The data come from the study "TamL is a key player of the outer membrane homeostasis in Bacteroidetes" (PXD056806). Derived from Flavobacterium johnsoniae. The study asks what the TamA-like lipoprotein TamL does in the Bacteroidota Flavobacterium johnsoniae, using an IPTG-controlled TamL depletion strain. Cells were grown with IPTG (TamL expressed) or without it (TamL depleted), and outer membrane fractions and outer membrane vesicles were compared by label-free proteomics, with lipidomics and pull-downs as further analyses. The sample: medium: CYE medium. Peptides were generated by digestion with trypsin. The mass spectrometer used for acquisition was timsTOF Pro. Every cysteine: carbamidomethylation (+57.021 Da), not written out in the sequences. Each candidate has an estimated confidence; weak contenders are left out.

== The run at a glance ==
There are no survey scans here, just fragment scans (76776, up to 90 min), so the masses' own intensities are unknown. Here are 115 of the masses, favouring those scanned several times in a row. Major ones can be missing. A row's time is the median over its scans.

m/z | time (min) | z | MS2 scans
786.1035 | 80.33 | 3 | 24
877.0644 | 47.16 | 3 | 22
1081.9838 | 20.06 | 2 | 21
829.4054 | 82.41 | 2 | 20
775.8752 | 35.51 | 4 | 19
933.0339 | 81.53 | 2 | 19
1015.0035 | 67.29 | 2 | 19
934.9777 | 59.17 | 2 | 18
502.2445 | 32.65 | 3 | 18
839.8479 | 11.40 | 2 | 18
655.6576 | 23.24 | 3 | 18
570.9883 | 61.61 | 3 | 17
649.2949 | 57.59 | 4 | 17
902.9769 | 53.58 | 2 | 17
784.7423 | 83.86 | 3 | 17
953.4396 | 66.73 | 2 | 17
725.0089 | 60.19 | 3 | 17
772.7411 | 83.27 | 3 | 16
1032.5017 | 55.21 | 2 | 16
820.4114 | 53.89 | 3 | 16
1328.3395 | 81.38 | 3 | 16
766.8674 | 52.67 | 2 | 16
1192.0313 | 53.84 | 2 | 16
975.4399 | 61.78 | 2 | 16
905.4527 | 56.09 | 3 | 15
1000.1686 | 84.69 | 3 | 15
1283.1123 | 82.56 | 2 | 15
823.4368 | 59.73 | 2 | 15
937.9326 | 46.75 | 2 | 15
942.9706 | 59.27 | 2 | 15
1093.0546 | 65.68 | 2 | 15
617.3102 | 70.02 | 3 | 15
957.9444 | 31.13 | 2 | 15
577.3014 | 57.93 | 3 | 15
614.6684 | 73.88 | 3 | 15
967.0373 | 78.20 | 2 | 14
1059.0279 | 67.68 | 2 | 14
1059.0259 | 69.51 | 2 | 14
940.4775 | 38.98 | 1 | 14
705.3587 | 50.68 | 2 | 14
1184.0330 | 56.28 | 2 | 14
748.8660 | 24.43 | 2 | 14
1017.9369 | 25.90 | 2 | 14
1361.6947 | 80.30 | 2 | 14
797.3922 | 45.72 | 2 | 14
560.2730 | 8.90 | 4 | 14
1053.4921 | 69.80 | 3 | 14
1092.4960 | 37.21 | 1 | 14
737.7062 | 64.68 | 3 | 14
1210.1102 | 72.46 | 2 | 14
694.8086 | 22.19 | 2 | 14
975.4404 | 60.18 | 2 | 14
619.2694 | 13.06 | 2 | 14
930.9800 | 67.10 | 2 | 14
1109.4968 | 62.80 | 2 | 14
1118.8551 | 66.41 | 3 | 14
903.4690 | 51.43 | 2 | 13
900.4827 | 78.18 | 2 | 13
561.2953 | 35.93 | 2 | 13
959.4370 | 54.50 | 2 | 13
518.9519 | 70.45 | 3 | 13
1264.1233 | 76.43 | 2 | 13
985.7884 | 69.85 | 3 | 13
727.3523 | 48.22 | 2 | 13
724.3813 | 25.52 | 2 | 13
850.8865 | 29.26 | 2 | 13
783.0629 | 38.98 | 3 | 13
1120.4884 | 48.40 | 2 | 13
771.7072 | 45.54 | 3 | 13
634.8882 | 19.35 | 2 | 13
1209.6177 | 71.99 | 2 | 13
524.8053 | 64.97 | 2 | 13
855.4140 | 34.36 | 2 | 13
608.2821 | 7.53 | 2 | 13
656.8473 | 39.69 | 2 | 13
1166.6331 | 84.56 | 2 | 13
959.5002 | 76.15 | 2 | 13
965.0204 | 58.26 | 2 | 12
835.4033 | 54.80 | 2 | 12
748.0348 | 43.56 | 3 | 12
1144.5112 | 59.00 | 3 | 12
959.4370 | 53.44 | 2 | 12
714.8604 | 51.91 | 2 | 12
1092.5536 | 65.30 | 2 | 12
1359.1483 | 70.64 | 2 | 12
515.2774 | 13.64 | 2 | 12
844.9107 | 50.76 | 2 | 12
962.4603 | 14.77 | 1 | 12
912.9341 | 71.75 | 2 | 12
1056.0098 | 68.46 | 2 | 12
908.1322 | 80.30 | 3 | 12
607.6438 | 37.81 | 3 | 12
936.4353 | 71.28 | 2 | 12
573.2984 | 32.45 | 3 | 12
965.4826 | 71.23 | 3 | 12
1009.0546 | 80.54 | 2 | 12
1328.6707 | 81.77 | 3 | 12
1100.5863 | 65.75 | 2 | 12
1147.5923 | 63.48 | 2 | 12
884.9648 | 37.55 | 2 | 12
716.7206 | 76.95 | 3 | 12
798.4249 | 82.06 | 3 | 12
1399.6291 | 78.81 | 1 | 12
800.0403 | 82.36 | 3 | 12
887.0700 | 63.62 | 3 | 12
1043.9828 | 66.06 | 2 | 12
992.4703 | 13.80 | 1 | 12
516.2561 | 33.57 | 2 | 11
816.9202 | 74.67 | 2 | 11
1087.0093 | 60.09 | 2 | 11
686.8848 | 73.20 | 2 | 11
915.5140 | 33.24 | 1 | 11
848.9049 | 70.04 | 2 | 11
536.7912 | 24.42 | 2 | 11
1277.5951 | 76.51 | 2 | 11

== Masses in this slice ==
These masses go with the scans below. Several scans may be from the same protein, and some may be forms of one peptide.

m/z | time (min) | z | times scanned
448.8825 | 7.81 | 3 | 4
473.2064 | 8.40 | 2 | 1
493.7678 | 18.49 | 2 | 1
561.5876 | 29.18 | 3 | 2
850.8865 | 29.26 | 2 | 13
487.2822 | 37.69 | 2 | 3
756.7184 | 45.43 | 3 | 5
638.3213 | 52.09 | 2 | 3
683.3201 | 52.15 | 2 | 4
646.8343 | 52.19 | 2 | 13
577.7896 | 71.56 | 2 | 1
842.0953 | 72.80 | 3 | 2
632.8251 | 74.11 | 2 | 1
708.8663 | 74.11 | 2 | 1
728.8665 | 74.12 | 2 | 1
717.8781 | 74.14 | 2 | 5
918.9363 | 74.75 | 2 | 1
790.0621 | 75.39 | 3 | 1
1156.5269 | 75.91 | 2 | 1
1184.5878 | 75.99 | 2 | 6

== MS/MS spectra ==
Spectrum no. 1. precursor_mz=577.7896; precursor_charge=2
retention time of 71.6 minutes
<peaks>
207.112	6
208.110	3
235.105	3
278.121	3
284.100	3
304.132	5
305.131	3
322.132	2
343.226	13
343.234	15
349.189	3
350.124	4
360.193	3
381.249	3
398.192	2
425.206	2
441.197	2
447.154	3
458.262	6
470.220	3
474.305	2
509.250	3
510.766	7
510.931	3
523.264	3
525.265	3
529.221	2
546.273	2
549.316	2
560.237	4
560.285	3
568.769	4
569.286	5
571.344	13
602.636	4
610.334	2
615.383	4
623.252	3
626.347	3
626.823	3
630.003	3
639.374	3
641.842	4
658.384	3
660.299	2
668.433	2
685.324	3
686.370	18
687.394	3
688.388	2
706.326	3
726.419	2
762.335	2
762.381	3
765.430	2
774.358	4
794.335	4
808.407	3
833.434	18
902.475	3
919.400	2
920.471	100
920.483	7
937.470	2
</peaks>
Possible peptides:
1) SFSFDLDPVK - 0.99
Assigned peaks:
343.234,y3
458.262,y4
571.344,y5
686.370,y6
833.434,y7
920.471,y8
235.105,b2
525.265,y9-H2O²⁺
304.132,b3-H2O
794.335,b7-H2O
207.112,a2
441.197,internal DLDP

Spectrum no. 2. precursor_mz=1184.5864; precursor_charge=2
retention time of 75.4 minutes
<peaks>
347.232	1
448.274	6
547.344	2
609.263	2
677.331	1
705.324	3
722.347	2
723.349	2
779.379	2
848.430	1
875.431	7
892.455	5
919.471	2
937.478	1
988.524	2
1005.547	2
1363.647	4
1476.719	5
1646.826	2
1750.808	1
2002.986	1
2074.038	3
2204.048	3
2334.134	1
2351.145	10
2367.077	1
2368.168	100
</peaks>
Possible peptides:
1) FFAENLGILDNNTADDAVTTVK - 0.99
Assigned peaks:
347.232,y3
448.274,y4
547.344,y5
848.430,y8
919.471,y9
1363.647,y13
1476.719,y14
1646.826,y16
937.478,y18²⁺
2002.986,y19
2074.038,y20
609.263,b5
722.347,b6
779.379,b7
892.455,b8
1005.547,b9
1750.808,b16
705.324,b6-NH3
875.431,b8-NH3
988.524,b9-NH3
2204.048,b21-H2O
2368.168,p

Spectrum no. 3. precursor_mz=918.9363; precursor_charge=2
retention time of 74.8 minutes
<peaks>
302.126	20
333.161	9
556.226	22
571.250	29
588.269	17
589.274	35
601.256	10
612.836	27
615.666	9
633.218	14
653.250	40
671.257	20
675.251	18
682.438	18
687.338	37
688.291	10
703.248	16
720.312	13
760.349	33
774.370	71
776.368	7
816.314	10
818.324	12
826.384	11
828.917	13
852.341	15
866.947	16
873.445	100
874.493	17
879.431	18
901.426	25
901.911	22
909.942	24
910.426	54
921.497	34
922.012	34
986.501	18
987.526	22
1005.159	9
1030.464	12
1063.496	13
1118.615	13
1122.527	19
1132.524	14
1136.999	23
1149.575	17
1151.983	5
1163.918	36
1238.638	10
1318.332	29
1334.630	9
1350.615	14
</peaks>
Possible peptides:
1) WNWNSYLVSVSDNPR - 0.90
Assigned peaks:
588.269,y5
687.338,y6
774.370,y7
873.445,y8
1149.575,y10
601.256,b4
688.291,b5
1063.496,b8
571.250,y5-NH3
760.349,y13-NH3²⁺
671.257,b5-NH3
1132.524,b9-H2O
909.942,p-H2O²⁺
910.426,p-NH3²⁺

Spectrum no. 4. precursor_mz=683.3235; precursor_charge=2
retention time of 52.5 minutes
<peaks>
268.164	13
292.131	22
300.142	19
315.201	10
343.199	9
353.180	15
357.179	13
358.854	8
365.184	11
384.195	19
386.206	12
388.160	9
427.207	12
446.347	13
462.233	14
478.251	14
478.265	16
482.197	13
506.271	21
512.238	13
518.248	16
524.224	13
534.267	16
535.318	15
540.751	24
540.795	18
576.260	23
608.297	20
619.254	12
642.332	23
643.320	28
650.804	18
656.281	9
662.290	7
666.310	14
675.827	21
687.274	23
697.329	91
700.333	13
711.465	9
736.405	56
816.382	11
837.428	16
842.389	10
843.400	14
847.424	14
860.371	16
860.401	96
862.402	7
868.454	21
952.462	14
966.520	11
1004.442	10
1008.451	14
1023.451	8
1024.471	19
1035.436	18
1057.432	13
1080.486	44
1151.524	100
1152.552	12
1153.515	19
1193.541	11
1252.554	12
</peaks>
Possible peptides:
1) LTAGYYYSNWK - 0.99
Assigned peaks:
534.267,y4
697.329,y5
860.401,y6
1023.451,y7
512.238,y7²⁺
1080.486,y8
540.751,y8²⁺
1151.524,y9
576.260,y9²⁺
1252.554,y10
343.199,b4
506.271,b5
842.389,y6-H2O
268.164,b3-H2O
478.265,a5
292.131,internal AGY

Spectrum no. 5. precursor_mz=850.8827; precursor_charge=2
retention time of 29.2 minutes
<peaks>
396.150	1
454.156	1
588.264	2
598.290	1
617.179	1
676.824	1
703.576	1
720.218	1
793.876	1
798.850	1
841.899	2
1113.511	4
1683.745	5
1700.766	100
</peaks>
Possible peptides:
1) DNTTGVDHTWNGVER - 0.60
2) another sequence or form - 0.40
Assigned peaks:
1113.511,y9
588.264,b6
598.290,y10-NH3²⁺
676.824,y12-H2O²⁺
1700.766,p

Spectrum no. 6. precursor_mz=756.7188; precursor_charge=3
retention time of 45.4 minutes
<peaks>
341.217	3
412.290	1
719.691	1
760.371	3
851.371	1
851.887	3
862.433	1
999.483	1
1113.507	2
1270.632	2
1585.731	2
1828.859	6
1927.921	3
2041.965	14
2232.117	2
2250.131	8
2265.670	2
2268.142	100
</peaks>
Possible peptides:
1) LLNVKDNTTGVDHTWNGVER - 0.90
Assigned peaks:
760.371,y6
1113.507,y9
1585.731,y14
1828.859,y16
1927.921,y17
2041.965,y18
341.217,b3
2268.142,p

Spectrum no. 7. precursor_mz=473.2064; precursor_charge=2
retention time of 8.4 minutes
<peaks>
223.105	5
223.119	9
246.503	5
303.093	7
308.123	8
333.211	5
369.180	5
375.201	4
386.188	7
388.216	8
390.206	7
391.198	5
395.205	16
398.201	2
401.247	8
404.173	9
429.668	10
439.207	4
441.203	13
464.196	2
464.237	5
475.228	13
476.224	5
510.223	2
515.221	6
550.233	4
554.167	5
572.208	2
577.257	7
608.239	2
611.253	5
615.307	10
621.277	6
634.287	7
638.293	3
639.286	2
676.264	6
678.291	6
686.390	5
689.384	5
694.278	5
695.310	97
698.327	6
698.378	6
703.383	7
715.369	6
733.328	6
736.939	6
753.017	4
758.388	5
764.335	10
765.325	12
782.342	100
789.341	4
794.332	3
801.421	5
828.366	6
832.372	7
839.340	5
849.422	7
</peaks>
Possible peptides:
1) YSGYRDNA - 0.98
Assigned peaks:
475.228,y4
638.293,y5
695.310,y6
782.342,y7
308.123,b3
678.291,y6-NH3
764.335,y7-H2O
765.325,y7-NH3
839.340,b7-NH3
223.105,a2
464.196,p-H2O²⁺

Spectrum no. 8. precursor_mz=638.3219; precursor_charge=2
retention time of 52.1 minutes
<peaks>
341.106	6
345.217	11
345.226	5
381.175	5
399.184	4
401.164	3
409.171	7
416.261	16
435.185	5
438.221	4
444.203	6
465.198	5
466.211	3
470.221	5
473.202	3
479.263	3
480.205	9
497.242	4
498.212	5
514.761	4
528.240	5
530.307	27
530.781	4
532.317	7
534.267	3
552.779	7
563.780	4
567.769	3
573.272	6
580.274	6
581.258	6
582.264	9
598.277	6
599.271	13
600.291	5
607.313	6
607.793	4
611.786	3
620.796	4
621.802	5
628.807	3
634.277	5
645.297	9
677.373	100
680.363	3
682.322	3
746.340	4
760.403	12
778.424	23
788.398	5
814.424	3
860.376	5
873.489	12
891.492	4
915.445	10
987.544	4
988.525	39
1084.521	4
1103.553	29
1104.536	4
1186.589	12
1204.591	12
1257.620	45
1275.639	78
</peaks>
Possible peptides:
1) ATDN[-17.0265]LTFNAGLR - 0.75
2) another sequence or form - 0.25
Assigned peaks:
345.226,y3
416.261,y4
530.307,y5
677.373,y6
778.424,y7
891.492,y8
988.525,y9
1103.553,y10
1204.591,y11
498.212,b5
599.271,b6
746.340,b7
860.376,b8
760.403,y7-H2O
873.489,y8-H2O
1186.589,y11-H2O
480.205,b5-H2O
581.258,b6-H2O
1275.639,p

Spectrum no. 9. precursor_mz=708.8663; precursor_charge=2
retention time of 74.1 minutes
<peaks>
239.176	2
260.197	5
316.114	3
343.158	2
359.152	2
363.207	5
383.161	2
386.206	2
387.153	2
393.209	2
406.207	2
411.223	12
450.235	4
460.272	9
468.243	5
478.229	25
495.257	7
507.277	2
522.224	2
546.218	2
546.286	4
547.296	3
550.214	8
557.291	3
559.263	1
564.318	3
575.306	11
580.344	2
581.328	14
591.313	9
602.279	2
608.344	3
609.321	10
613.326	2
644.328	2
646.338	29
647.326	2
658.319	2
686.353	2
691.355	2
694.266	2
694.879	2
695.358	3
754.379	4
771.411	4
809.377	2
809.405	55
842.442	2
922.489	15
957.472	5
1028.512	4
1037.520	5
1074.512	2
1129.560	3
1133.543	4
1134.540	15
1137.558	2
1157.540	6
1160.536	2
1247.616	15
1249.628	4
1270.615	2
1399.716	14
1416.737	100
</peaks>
Possible peptides: no peptide assigned

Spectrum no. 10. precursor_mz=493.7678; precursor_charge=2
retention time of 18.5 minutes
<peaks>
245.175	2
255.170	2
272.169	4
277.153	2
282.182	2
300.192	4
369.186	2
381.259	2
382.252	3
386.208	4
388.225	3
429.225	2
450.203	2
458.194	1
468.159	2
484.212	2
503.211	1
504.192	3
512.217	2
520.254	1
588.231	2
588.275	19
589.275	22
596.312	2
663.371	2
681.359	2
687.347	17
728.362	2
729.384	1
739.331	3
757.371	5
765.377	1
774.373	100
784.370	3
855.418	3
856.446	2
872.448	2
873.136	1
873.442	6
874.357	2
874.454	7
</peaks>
Relative to scan 3, the neutral mass is about 850.34 Da lighter. Shared peaks include scan 3's y5, y6, y7 and y8.
Possible peptides:
1) LVSVSDNPR - 0.99
Assigned peaks:
272.169,y2
386.208,y3
588.275,y5
687.347,y6
774.373,y7
873.442,y8
300.192,b3
369.186,y3-NH3
484.212,y4-NH3
855.418,y8-H2O
282.182,b3-H2O

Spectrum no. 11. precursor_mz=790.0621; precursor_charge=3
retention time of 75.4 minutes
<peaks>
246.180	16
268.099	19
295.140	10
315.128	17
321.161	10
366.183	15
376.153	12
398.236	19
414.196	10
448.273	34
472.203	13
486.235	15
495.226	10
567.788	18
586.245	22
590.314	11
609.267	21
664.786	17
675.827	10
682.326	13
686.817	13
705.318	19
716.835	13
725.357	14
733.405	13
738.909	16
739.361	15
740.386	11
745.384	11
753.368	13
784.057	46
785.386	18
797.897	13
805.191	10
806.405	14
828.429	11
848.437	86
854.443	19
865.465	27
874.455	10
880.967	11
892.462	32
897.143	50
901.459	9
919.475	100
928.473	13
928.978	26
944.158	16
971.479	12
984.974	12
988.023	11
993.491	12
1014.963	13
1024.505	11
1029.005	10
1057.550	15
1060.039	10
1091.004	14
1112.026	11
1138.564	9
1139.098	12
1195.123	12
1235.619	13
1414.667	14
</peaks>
The same neutral mass as scan 2, at another charge and at about the same time. The peaks in common include that scan's b5, b8, y4, y8 and y9.
Possible peptides:
1) FFAENLGILDNNTADDAVTTVK - 0.99
Assigned peaks:
246.180,y2
448.273,y4
733.405,y7
848.437,y8
919.475,y9
567.788,y11²⁺
682.326,y13²⁺
295.140,b2
366.183,b3
495.226,b4
609.267,b5
892.462,b8
901.459,y9-H2O
928.473,y18-H2O²⁺
928.978,y18-NH3²⁺
993.491,y19-NH3²⁺
1029.005,y20-NH3²⁺
705.318,b6-NH3
874.455,b8-H2O
784.057,p-H2O³⁺
315.128,internal AEN
414.196,internal ENLG

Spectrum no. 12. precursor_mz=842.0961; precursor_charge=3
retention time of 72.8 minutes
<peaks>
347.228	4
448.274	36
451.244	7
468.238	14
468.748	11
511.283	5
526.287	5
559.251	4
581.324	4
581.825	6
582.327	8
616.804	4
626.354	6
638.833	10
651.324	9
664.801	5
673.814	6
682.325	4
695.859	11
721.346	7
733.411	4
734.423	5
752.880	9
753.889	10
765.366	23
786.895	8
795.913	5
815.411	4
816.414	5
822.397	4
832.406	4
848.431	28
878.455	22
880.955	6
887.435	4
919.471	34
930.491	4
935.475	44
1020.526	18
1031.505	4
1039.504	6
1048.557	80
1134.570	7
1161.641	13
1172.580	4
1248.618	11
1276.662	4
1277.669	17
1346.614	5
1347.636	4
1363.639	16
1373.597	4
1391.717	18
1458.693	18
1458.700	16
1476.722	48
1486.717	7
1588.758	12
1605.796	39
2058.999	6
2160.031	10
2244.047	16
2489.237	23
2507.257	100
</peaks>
Against scan 11, this peptide measures about 156.10 Da heavier. The peaks in common include that scan's y4, y7, y8, y9 and y13²⁺. Shifted by that mass: that scan's b2 to 451.244 (b3 here), b4 to 651.324 (b5 here), b5 to 765.366 (b6 here), b8 to 1048.557 (b9 here).
Possible peptides:
1) RFFAENLGILDNNTADDAVTTVK - 0.99
Assigned peaks:
347.228,y3
448.274,y4
733.411,y7
848.431,y8
919.471,y9
1020.526,y10
1134.570,y11
1248.618,y12
1363.639,y13
682.325,y13²⁺
1476.722,y14
451.244,b3
651.324,b5
765.366,b6
878.455,b7
935.475,b8
468.238,b8²⁺
1048.557,b9
1161.641,b10
581.324,b10²⁺
1276.662,b11
638.833,b11²⁺
695.859,b12²⁺
752.880,b13²⁺
1605.796,b14
1346.614,y13-NH3
673.814,y13-NH3²⁺
1458.700,y14-H2O
786.895,y15-NH3²⁺
815.411,y16-NH3²⁺
1486.717,b13-H2O
1588.758,b14-NH3
887.435,b16-H2O²⁺
2058.999,b19-H2O
2160.031,b20-H2O
581.825,b10²⁺ iso1
582.327,b10²⁺ iso2

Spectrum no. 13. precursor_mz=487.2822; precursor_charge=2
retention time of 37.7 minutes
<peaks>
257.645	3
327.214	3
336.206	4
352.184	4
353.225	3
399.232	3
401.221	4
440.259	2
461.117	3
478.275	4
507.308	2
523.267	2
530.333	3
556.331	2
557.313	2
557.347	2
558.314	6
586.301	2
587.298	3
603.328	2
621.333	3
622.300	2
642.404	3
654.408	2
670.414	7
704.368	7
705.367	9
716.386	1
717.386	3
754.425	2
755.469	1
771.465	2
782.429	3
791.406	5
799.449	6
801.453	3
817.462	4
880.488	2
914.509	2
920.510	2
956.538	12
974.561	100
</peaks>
Possible peptides:
1) RITWLER - 0.99
Assigned peaks:
603.328,y4
704.368,y5
817.462,y6
557.313,b4
670.414,b5
799.449,b6
399.232,y3-H2O
586.301,y4-NH3
353.225,b3-H2O
782.429,b6-NH3
478.275,p-H2O²⁺

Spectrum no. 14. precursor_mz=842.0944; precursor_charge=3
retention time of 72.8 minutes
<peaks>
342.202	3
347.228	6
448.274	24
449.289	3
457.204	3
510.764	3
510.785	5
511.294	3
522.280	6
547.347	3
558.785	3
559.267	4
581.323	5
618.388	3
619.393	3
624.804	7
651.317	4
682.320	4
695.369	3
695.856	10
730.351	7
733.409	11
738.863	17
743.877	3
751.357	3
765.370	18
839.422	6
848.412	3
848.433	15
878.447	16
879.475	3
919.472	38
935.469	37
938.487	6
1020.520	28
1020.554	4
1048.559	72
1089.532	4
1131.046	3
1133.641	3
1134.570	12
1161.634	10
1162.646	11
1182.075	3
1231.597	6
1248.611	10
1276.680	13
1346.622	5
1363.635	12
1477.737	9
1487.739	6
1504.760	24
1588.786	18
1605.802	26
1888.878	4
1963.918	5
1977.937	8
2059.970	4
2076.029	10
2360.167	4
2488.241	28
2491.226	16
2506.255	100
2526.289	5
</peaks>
The same precursor as scan 12 and at about the same time. Recurring here: scan 12's y7, y8, y9, y10, y11, y12, y13 and y13²⁺.
Possible peptides:
1) RFFAENLGILDNNTADDAVTTVK - 0.99
Assigned peaks:
347.228,y3
448.274,y4
547.347,y5
618.388,y6
733.409,y7
848.433,y8
919.472,y9
1020.520,y10
510.764,y10²⁺
1134.570,y11
1248.611,y12
624.804,y12²⁺
1363.635,y13
682.320,y13²⁺
738.863,y14²⁺
522.280,b4
651.317,b5
765.370,b6
878.447,b7
935.469,b8
1048.559,b9
1161.634,b10
581.323,b10²⁺
1276.680,b11
695.856,b12²⁺
1504.760,b13
1605.802,b14
1977.937,b18
1089.532,b20²⁺
558.785,y11-H2O²⁺
559.267,y11-NH3²⁺
1231.597,y12-NH3
1346.622,y13-NH3
730.351,y14-NH3²⁺
1487.739,b13-NH3
743.877,b13-H2O²⁺
1588.786,b14-NH3
1888.878,b17-H2O
2059.970,b19-NH3
1131.046,b21-H2O²⁺
2360.167,b22-H2O
1133.641,a10
342.202,internal ILD
457.204,internal LDNN
1162.646,b10 iso1

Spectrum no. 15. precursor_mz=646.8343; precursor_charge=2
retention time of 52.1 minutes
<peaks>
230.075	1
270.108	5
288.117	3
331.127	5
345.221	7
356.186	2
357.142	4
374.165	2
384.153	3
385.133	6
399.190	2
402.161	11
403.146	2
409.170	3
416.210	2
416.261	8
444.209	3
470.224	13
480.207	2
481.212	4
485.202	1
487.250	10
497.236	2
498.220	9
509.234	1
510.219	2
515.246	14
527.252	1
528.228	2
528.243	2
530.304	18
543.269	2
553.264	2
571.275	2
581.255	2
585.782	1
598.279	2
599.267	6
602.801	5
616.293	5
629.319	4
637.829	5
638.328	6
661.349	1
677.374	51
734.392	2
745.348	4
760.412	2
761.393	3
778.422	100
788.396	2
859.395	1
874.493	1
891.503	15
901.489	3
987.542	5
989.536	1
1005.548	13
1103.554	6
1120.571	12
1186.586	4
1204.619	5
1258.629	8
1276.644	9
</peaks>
Possible peptides:
1) ATDNLTFNAGLR - 0.99
Assigned peaks:
345.221,y3
416.261,y4
530.304,y5
677.374,y6
778.422,y7
891.503,y8
1005.548,y9
1120.571,y10
288.117,b3
402.161,b4
515.246,b5
616.293,b6
760.412,y7-H2O
761.393,y7-NH3
987.542,y9-H2O
1103.554,y10-NH3
602.801,y11-NH3²⁺
270.108,b3-H2O
384.153,b4-H2O
385.133,b4-NH3
497.236,b5-H2O
498.220,b5-NH3
598.279,b6-H2O
599.267,b6-NH3
745.348,b7-H2O
859.395,b8-H2O
374.165,a4
487.250,a5
637.829,p-H2O²⁺
230.075,internal DN
331.127,internal TDN
444.209,internal TDNL
638.328,p-H2O²⁺ iso1

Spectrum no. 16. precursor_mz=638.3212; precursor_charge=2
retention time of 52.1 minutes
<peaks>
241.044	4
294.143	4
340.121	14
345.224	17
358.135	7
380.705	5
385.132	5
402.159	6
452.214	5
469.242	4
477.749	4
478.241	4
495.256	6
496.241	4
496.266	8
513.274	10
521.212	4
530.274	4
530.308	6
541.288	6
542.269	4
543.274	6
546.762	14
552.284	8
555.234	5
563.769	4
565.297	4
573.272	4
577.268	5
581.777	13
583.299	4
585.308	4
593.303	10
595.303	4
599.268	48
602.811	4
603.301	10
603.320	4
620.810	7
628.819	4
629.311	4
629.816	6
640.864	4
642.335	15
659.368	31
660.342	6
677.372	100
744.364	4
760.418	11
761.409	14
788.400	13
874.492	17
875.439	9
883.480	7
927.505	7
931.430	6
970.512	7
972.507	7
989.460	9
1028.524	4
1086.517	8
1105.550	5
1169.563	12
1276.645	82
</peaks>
Possible peptides: unassigned

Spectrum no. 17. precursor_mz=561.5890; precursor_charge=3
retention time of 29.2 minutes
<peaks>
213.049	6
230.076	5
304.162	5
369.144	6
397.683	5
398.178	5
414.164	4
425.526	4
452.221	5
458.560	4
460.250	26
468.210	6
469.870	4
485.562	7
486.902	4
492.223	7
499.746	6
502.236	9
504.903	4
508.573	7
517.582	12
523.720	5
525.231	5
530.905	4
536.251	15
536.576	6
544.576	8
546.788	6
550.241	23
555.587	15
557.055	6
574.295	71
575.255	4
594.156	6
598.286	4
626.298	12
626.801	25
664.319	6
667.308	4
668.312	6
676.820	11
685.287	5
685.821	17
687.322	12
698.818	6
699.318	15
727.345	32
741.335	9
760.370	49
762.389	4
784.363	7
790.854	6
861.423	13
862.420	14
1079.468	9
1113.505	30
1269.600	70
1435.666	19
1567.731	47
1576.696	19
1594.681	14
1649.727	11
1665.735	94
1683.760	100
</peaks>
Possible peptides:
1) DNT[-18.0106]TGVDHTWNGVER - 0.35
2) DNTT[-18.0106]GVDHTWNGVER - 0.30
3) DNTTGVD[-18.0106]HTWNGVER - 0.10
4) another sequence or form - 0.25
These differ only in where the modification sits.
Assigned peaks (first sequence):
304.162,y2
460.250,y4
574.295,y5
760.370,y6
861.423,y7
499.746,y8²⁺
1113.505,y9
1269.600,y11
685.821,y12²⁺
727.345,y13²⁺
1567.731,y14
784.363,y14²⁺
230.076,b2
414.164,b4
685.287,b7
598.286,y10-NH3²⁺
626.298,y11-H2O²⁺
626.801,y11-NH3²⁺
676.820,y12-H2O²⁺
1435.666,y13-H2O
213.049,b2-NH3
555.587,p-H2O³⁺
862.420,y7 iso1

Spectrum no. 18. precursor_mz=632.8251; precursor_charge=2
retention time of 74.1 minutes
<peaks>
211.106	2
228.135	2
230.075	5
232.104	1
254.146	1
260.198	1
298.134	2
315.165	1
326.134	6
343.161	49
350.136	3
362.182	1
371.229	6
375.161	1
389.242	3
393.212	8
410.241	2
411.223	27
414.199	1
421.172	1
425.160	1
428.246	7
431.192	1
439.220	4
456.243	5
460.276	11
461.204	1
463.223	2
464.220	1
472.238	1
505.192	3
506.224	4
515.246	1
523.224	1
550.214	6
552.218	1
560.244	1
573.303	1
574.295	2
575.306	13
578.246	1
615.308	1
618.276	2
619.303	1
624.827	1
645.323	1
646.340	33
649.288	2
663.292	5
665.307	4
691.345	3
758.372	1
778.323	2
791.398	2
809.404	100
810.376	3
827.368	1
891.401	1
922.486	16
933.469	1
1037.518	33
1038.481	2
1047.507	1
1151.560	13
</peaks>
Possible peptides:
1) LNDIYADAEIK - 0.99
Assigned peaks:
260.198,y2
389.242,y3
460.276,y4
575.306,y5
646.340,y6
809.404,y7
922.486,y8
1037.518,y9
1151.560,y10
228.135,b2
343.161,b3
456.243,b4
619.303,b5
371.229,y3-H2O
791.398,y7-H2O
211.106,b2-NH3
326.134,b3-NH3
439.220,b4-NH3
315.165,a3
230.075,internal ND
350.136,internal YAD
421.172,internal YADA
506.224,internal NDIY

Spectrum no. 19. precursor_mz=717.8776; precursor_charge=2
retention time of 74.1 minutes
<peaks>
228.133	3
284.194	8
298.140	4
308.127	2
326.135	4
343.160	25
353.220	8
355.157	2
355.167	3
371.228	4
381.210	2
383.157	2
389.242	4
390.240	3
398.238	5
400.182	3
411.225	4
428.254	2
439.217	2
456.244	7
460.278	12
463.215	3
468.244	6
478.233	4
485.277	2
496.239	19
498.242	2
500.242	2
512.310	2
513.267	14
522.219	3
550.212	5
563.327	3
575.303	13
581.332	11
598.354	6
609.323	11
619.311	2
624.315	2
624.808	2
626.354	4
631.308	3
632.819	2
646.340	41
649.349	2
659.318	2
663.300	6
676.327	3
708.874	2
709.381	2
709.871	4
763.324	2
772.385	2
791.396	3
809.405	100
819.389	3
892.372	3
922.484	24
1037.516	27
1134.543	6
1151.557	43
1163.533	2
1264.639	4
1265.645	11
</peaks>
Against scan 18, this peptide measures about 170.11 Da heavier. Shared peaks include scan 18's y3, y4, y5, y6, y7, y8, y9 and y10. Shifted by that mass: that scan's b2 to 398.238 (b4 here), b3 to 513.267 (b5 here), b4 to 626.354 (b6 here).
Possible peptides:
1) GLLNDIYADAEIK - 0.99
Assigned peaks:
389.242,y3
460.278,y4
575.303,y5
646.340,y6
809.405,y7
922.484,y8
1037.516,y9
1151.557,y10
1264.639,y11
632.819,y11²⁺
284.194,b3
398.238,b4
513.267,b5
626.354,b6
371.228,y3-H2O
791.396,y7-H2O
1134.543,y10-NH3
624.315,y11-NH3²⁺
381.210,b4-NH3
496.239,b5-NH3
609.323,b6-NH3
772.385,b7-NH3
598.354,a6
708.874,p-H2O²⁺
228.133,internal LN
343.160,internal LND
456.244,internal LLND
463.215,internal DIYA
709.381,p-H2O²⁺ iso1

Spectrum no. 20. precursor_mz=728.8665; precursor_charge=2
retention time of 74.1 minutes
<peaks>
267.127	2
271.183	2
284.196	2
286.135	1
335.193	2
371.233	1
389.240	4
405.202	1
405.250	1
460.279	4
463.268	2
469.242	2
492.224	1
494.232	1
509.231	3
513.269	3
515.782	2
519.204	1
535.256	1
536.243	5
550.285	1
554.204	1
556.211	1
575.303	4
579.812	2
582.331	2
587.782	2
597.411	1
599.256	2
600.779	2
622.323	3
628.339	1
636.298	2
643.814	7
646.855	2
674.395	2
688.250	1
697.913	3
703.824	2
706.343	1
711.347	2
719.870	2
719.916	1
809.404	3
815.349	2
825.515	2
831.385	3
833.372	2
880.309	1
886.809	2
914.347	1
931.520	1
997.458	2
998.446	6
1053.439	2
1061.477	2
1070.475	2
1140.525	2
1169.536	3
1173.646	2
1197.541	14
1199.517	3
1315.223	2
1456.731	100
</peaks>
Against scan 19, this peptide measures about 21.98 Da heavier. The peaks in common include scan 19's b3, y3, y4, y5 and y7. Moved by the same mass, divided by the ion's charge: scan 19's b5 to 535.256, y11²⁺ to 643.814.
Possible peptides:
1) GLLNDIYADAEIK, carrying a sodium ion in place of a proton (+21.982 Da) at an undetermined site - 0.90
Assigned peaks:
389.240,y3
460.279,y4
575.303,y5
809.404,y7
405.202,y7²⁺
643.814,y11²⁺
284.196,b3
535.256,b5
997.458,b9
1197.541,b11
371.233,y3-H2O
628.339,y6-H2O
719.870,p-H2O²⁺
1456.731,p

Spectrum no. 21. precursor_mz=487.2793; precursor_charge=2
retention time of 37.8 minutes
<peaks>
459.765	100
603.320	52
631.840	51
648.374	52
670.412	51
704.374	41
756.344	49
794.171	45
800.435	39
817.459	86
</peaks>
The same precursor as scan 13 and at about the same time. Shared peaks include scan 13's b5, y4, y5 and y6.
Possible peptides:
1) RITWLER - 0.90
Assigned peaks:
603.320,y4
704.374,y5
817.459,y6
670.412,b5
800.435,y6-NH3

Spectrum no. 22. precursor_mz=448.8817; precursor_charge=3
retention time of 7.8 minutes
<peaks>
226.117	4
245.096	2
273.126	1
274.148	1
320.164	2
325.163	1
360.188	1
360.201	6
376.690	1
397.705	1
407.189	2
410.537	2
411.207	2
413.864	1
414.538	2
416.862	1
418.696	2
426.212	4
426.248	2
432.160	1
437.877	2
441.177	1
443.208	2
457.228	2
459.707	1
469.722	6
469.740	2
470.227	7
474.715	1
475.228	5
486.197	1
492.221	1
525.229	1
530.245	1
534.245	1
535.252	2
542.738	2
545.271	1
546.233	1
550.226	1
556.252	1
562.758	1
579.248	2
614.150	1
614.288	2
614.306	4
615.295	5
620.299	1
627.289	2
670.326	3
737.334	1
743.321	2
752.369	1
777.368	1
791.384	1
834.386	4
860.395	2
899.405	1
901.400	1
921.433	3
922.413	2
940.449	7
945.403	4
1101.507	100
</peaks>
Possible peptides:
1) DKYSGYRDNAR - 0.99
Assigned peaks:
360.201,y3
475.228,y4
397.705,y6²⁺
426.212,y7²⁺
469.722,y8²⁺
1101.507,y9
615.295,y10²⁺
410.537,y10³⁺
407.189,b3
614.306,y5-NH3
777.368,y6-NH3
834.386,y7-NH3
921.433,y8-NH3
542.738,y9-NH3²⁺
226.117,b2-H2O
443.208,p-NH3³⁺
492.221,internal GYRD
470.227,y8²⁺ iso1

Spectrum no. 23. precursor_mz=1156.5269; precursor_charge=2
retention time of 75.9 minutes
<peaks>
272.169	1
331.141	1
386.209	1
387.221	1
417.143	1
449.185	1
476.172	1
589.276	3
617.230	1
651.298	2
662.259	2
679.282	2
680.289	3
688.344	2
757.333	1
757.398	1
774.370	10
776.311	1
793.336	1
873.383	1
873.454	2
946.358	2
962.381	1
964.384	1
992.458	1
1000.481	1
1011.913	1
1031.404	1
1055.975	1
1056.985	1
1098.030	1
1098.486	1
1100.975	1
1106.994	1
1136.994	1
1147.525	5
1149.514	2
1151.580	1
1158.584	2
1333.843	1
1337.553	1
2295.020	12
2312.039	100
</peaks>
Possible peptides:
1) SNQYWNWN[-17.0265]SYLVSVSDNPR - 0.20
2) SNQ[-17.0265]YWNWNSYLVSVSDNPR - 0.20
3) SN[-17.0265]QYWNWNSYLVSVSDNPR - 0.15
4) SNQYWN[-17.0265]WNSYLVSVSDNPR - 0.10
5) another sequence or form - 0.35
These differ only in where the modification sits.
Assigned peaks (first sequence):
272.169,y2
386.209,y3
774.370,y7
873.454,y8
1055.975,y17²⁺
679.282,b5
793.336,b6
757.333,y7-NH3
476.172,b4-NH3
662.259,b5-NH3
776.311,b6-NH3
962.381,b7-NH3
1147.525,p-H2O²⁺
2312.039,p

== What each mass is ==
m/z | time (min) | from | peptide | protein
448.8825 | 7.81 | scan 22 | DKYSGYRDNAR | Outer membrane receptor proteins, mostly Fe transport (A0A1M5H4G5)
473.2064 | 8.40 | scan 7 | YSGYRDNA | Outer membrane receptor proteins, mostly Fe transport (A0A1M5H4G5)
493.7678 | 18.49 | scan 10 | LVSVSDNPR | Outer membrane receptor proteins, mostly Fe transport (A0A1M5H4G5)
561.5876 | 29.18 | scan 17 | DNT[-18.0106]TGVDHTWNGVER (only a guess) | Outer membrane receptor proteins, mostly Fe transport (A0A1M5H4G5), if the peptide is right
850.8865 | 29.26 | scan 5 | DNTTGVDHTWNGVER (uncertain) | Outer membrane receptor proteins, mostly Fe transport (A0A1M5H4G5), if the peptide is right
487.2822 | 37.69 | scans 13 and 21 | RITWLER | Outer membrane receptor proteins, mostly Fe transport (A0A1M5H4G5)
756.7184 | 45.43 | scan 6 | LLNVKDNTTGVDHTWNGVER | Outer membrane receptor proteins, mostly Fe transport (A0A1M5H4G5)
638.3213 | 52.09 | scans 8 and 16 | ATDN[-17.0265]LTFNAGLR (uncertain) | Outer membrane receptor proteins, mostly Fe transport (A0A1M5H4G5), if the peptide is right
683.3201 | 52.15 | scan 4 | LTAGYYYSNWK | Outer membrane receptor proteins, mostly Fe transport (A0A1M5H4G5)
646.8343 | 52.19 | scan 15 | ATDNLTFNAGLR | Outer membrane receptor proteins, mostly Fe transport (A0A1M5H4G5)
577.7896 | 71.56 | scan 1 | SFSFDLDPVK | Outer membrane receptor proteins, mostly Fe transport (A0A1M5H4G5)
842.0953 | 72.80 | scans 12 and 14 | RFFAENLGILDNNTADDAVTTVK | Outer membrane receptor proteins, mostly Fe transport (A0A1M5H4G5)
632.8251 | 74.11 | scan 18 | LNDIYADAEIK | Outer membrane receptor proteins, mostly Fe transport (A0A1M5H4G5)
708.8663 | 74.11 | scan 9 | unassigned | -
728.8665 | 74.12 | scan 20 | GLLNDIYADAEIK + a sodium ion in place of a proton (+21.982 Da) (site open) | Outer membrane receptor proteins, mostly Fe transport (A0A1M5H4G5)
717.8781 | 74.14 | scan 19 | GLLNDIYADAEIK | Outer membrane receptor proteins, mostly Fe transport (A0A1M5H4G5)
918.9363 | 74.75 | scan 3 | WNWNSYLVSVSDNPR | Outer membrane receptor proteins, mostly Fe transport (A0A1M5H4G5)
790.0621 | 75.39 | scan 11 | FFAENLGILDNNTADDAVTTVK | Outer membrane receptor proteins, mostly Fe transport (A0A1M5H4G5)
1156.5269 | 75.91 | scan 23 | SNQYWNWN[-17.0265]SYLVSVSDNPR (only a guess) | Outer membrane receptor proteins, mostly Fe transport (A0A1M5H4G5), if the peptide is right
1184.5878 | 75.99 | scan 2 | FFAENLGILDNNTADDAVTTVK | Outer membrane receptor proteins, mostly Fe transport (A0A1M5H4G5)

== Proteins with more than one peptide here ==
- Scans 1, 2, 3, 4, 6, 7, 10, 11, 12, 13, 14, 15, 18, 19, 20, 21 and 22: 13 peptides of Outer membrane receptor proteins, mostly Fe transport (SAMN05444388_101690, A0A1M5H4G5). These scans cover residues 484-504, 509-549, 555-579 and 583-615 of its 879 residues. Scans 5, 8, 17 and 23 may belong here too.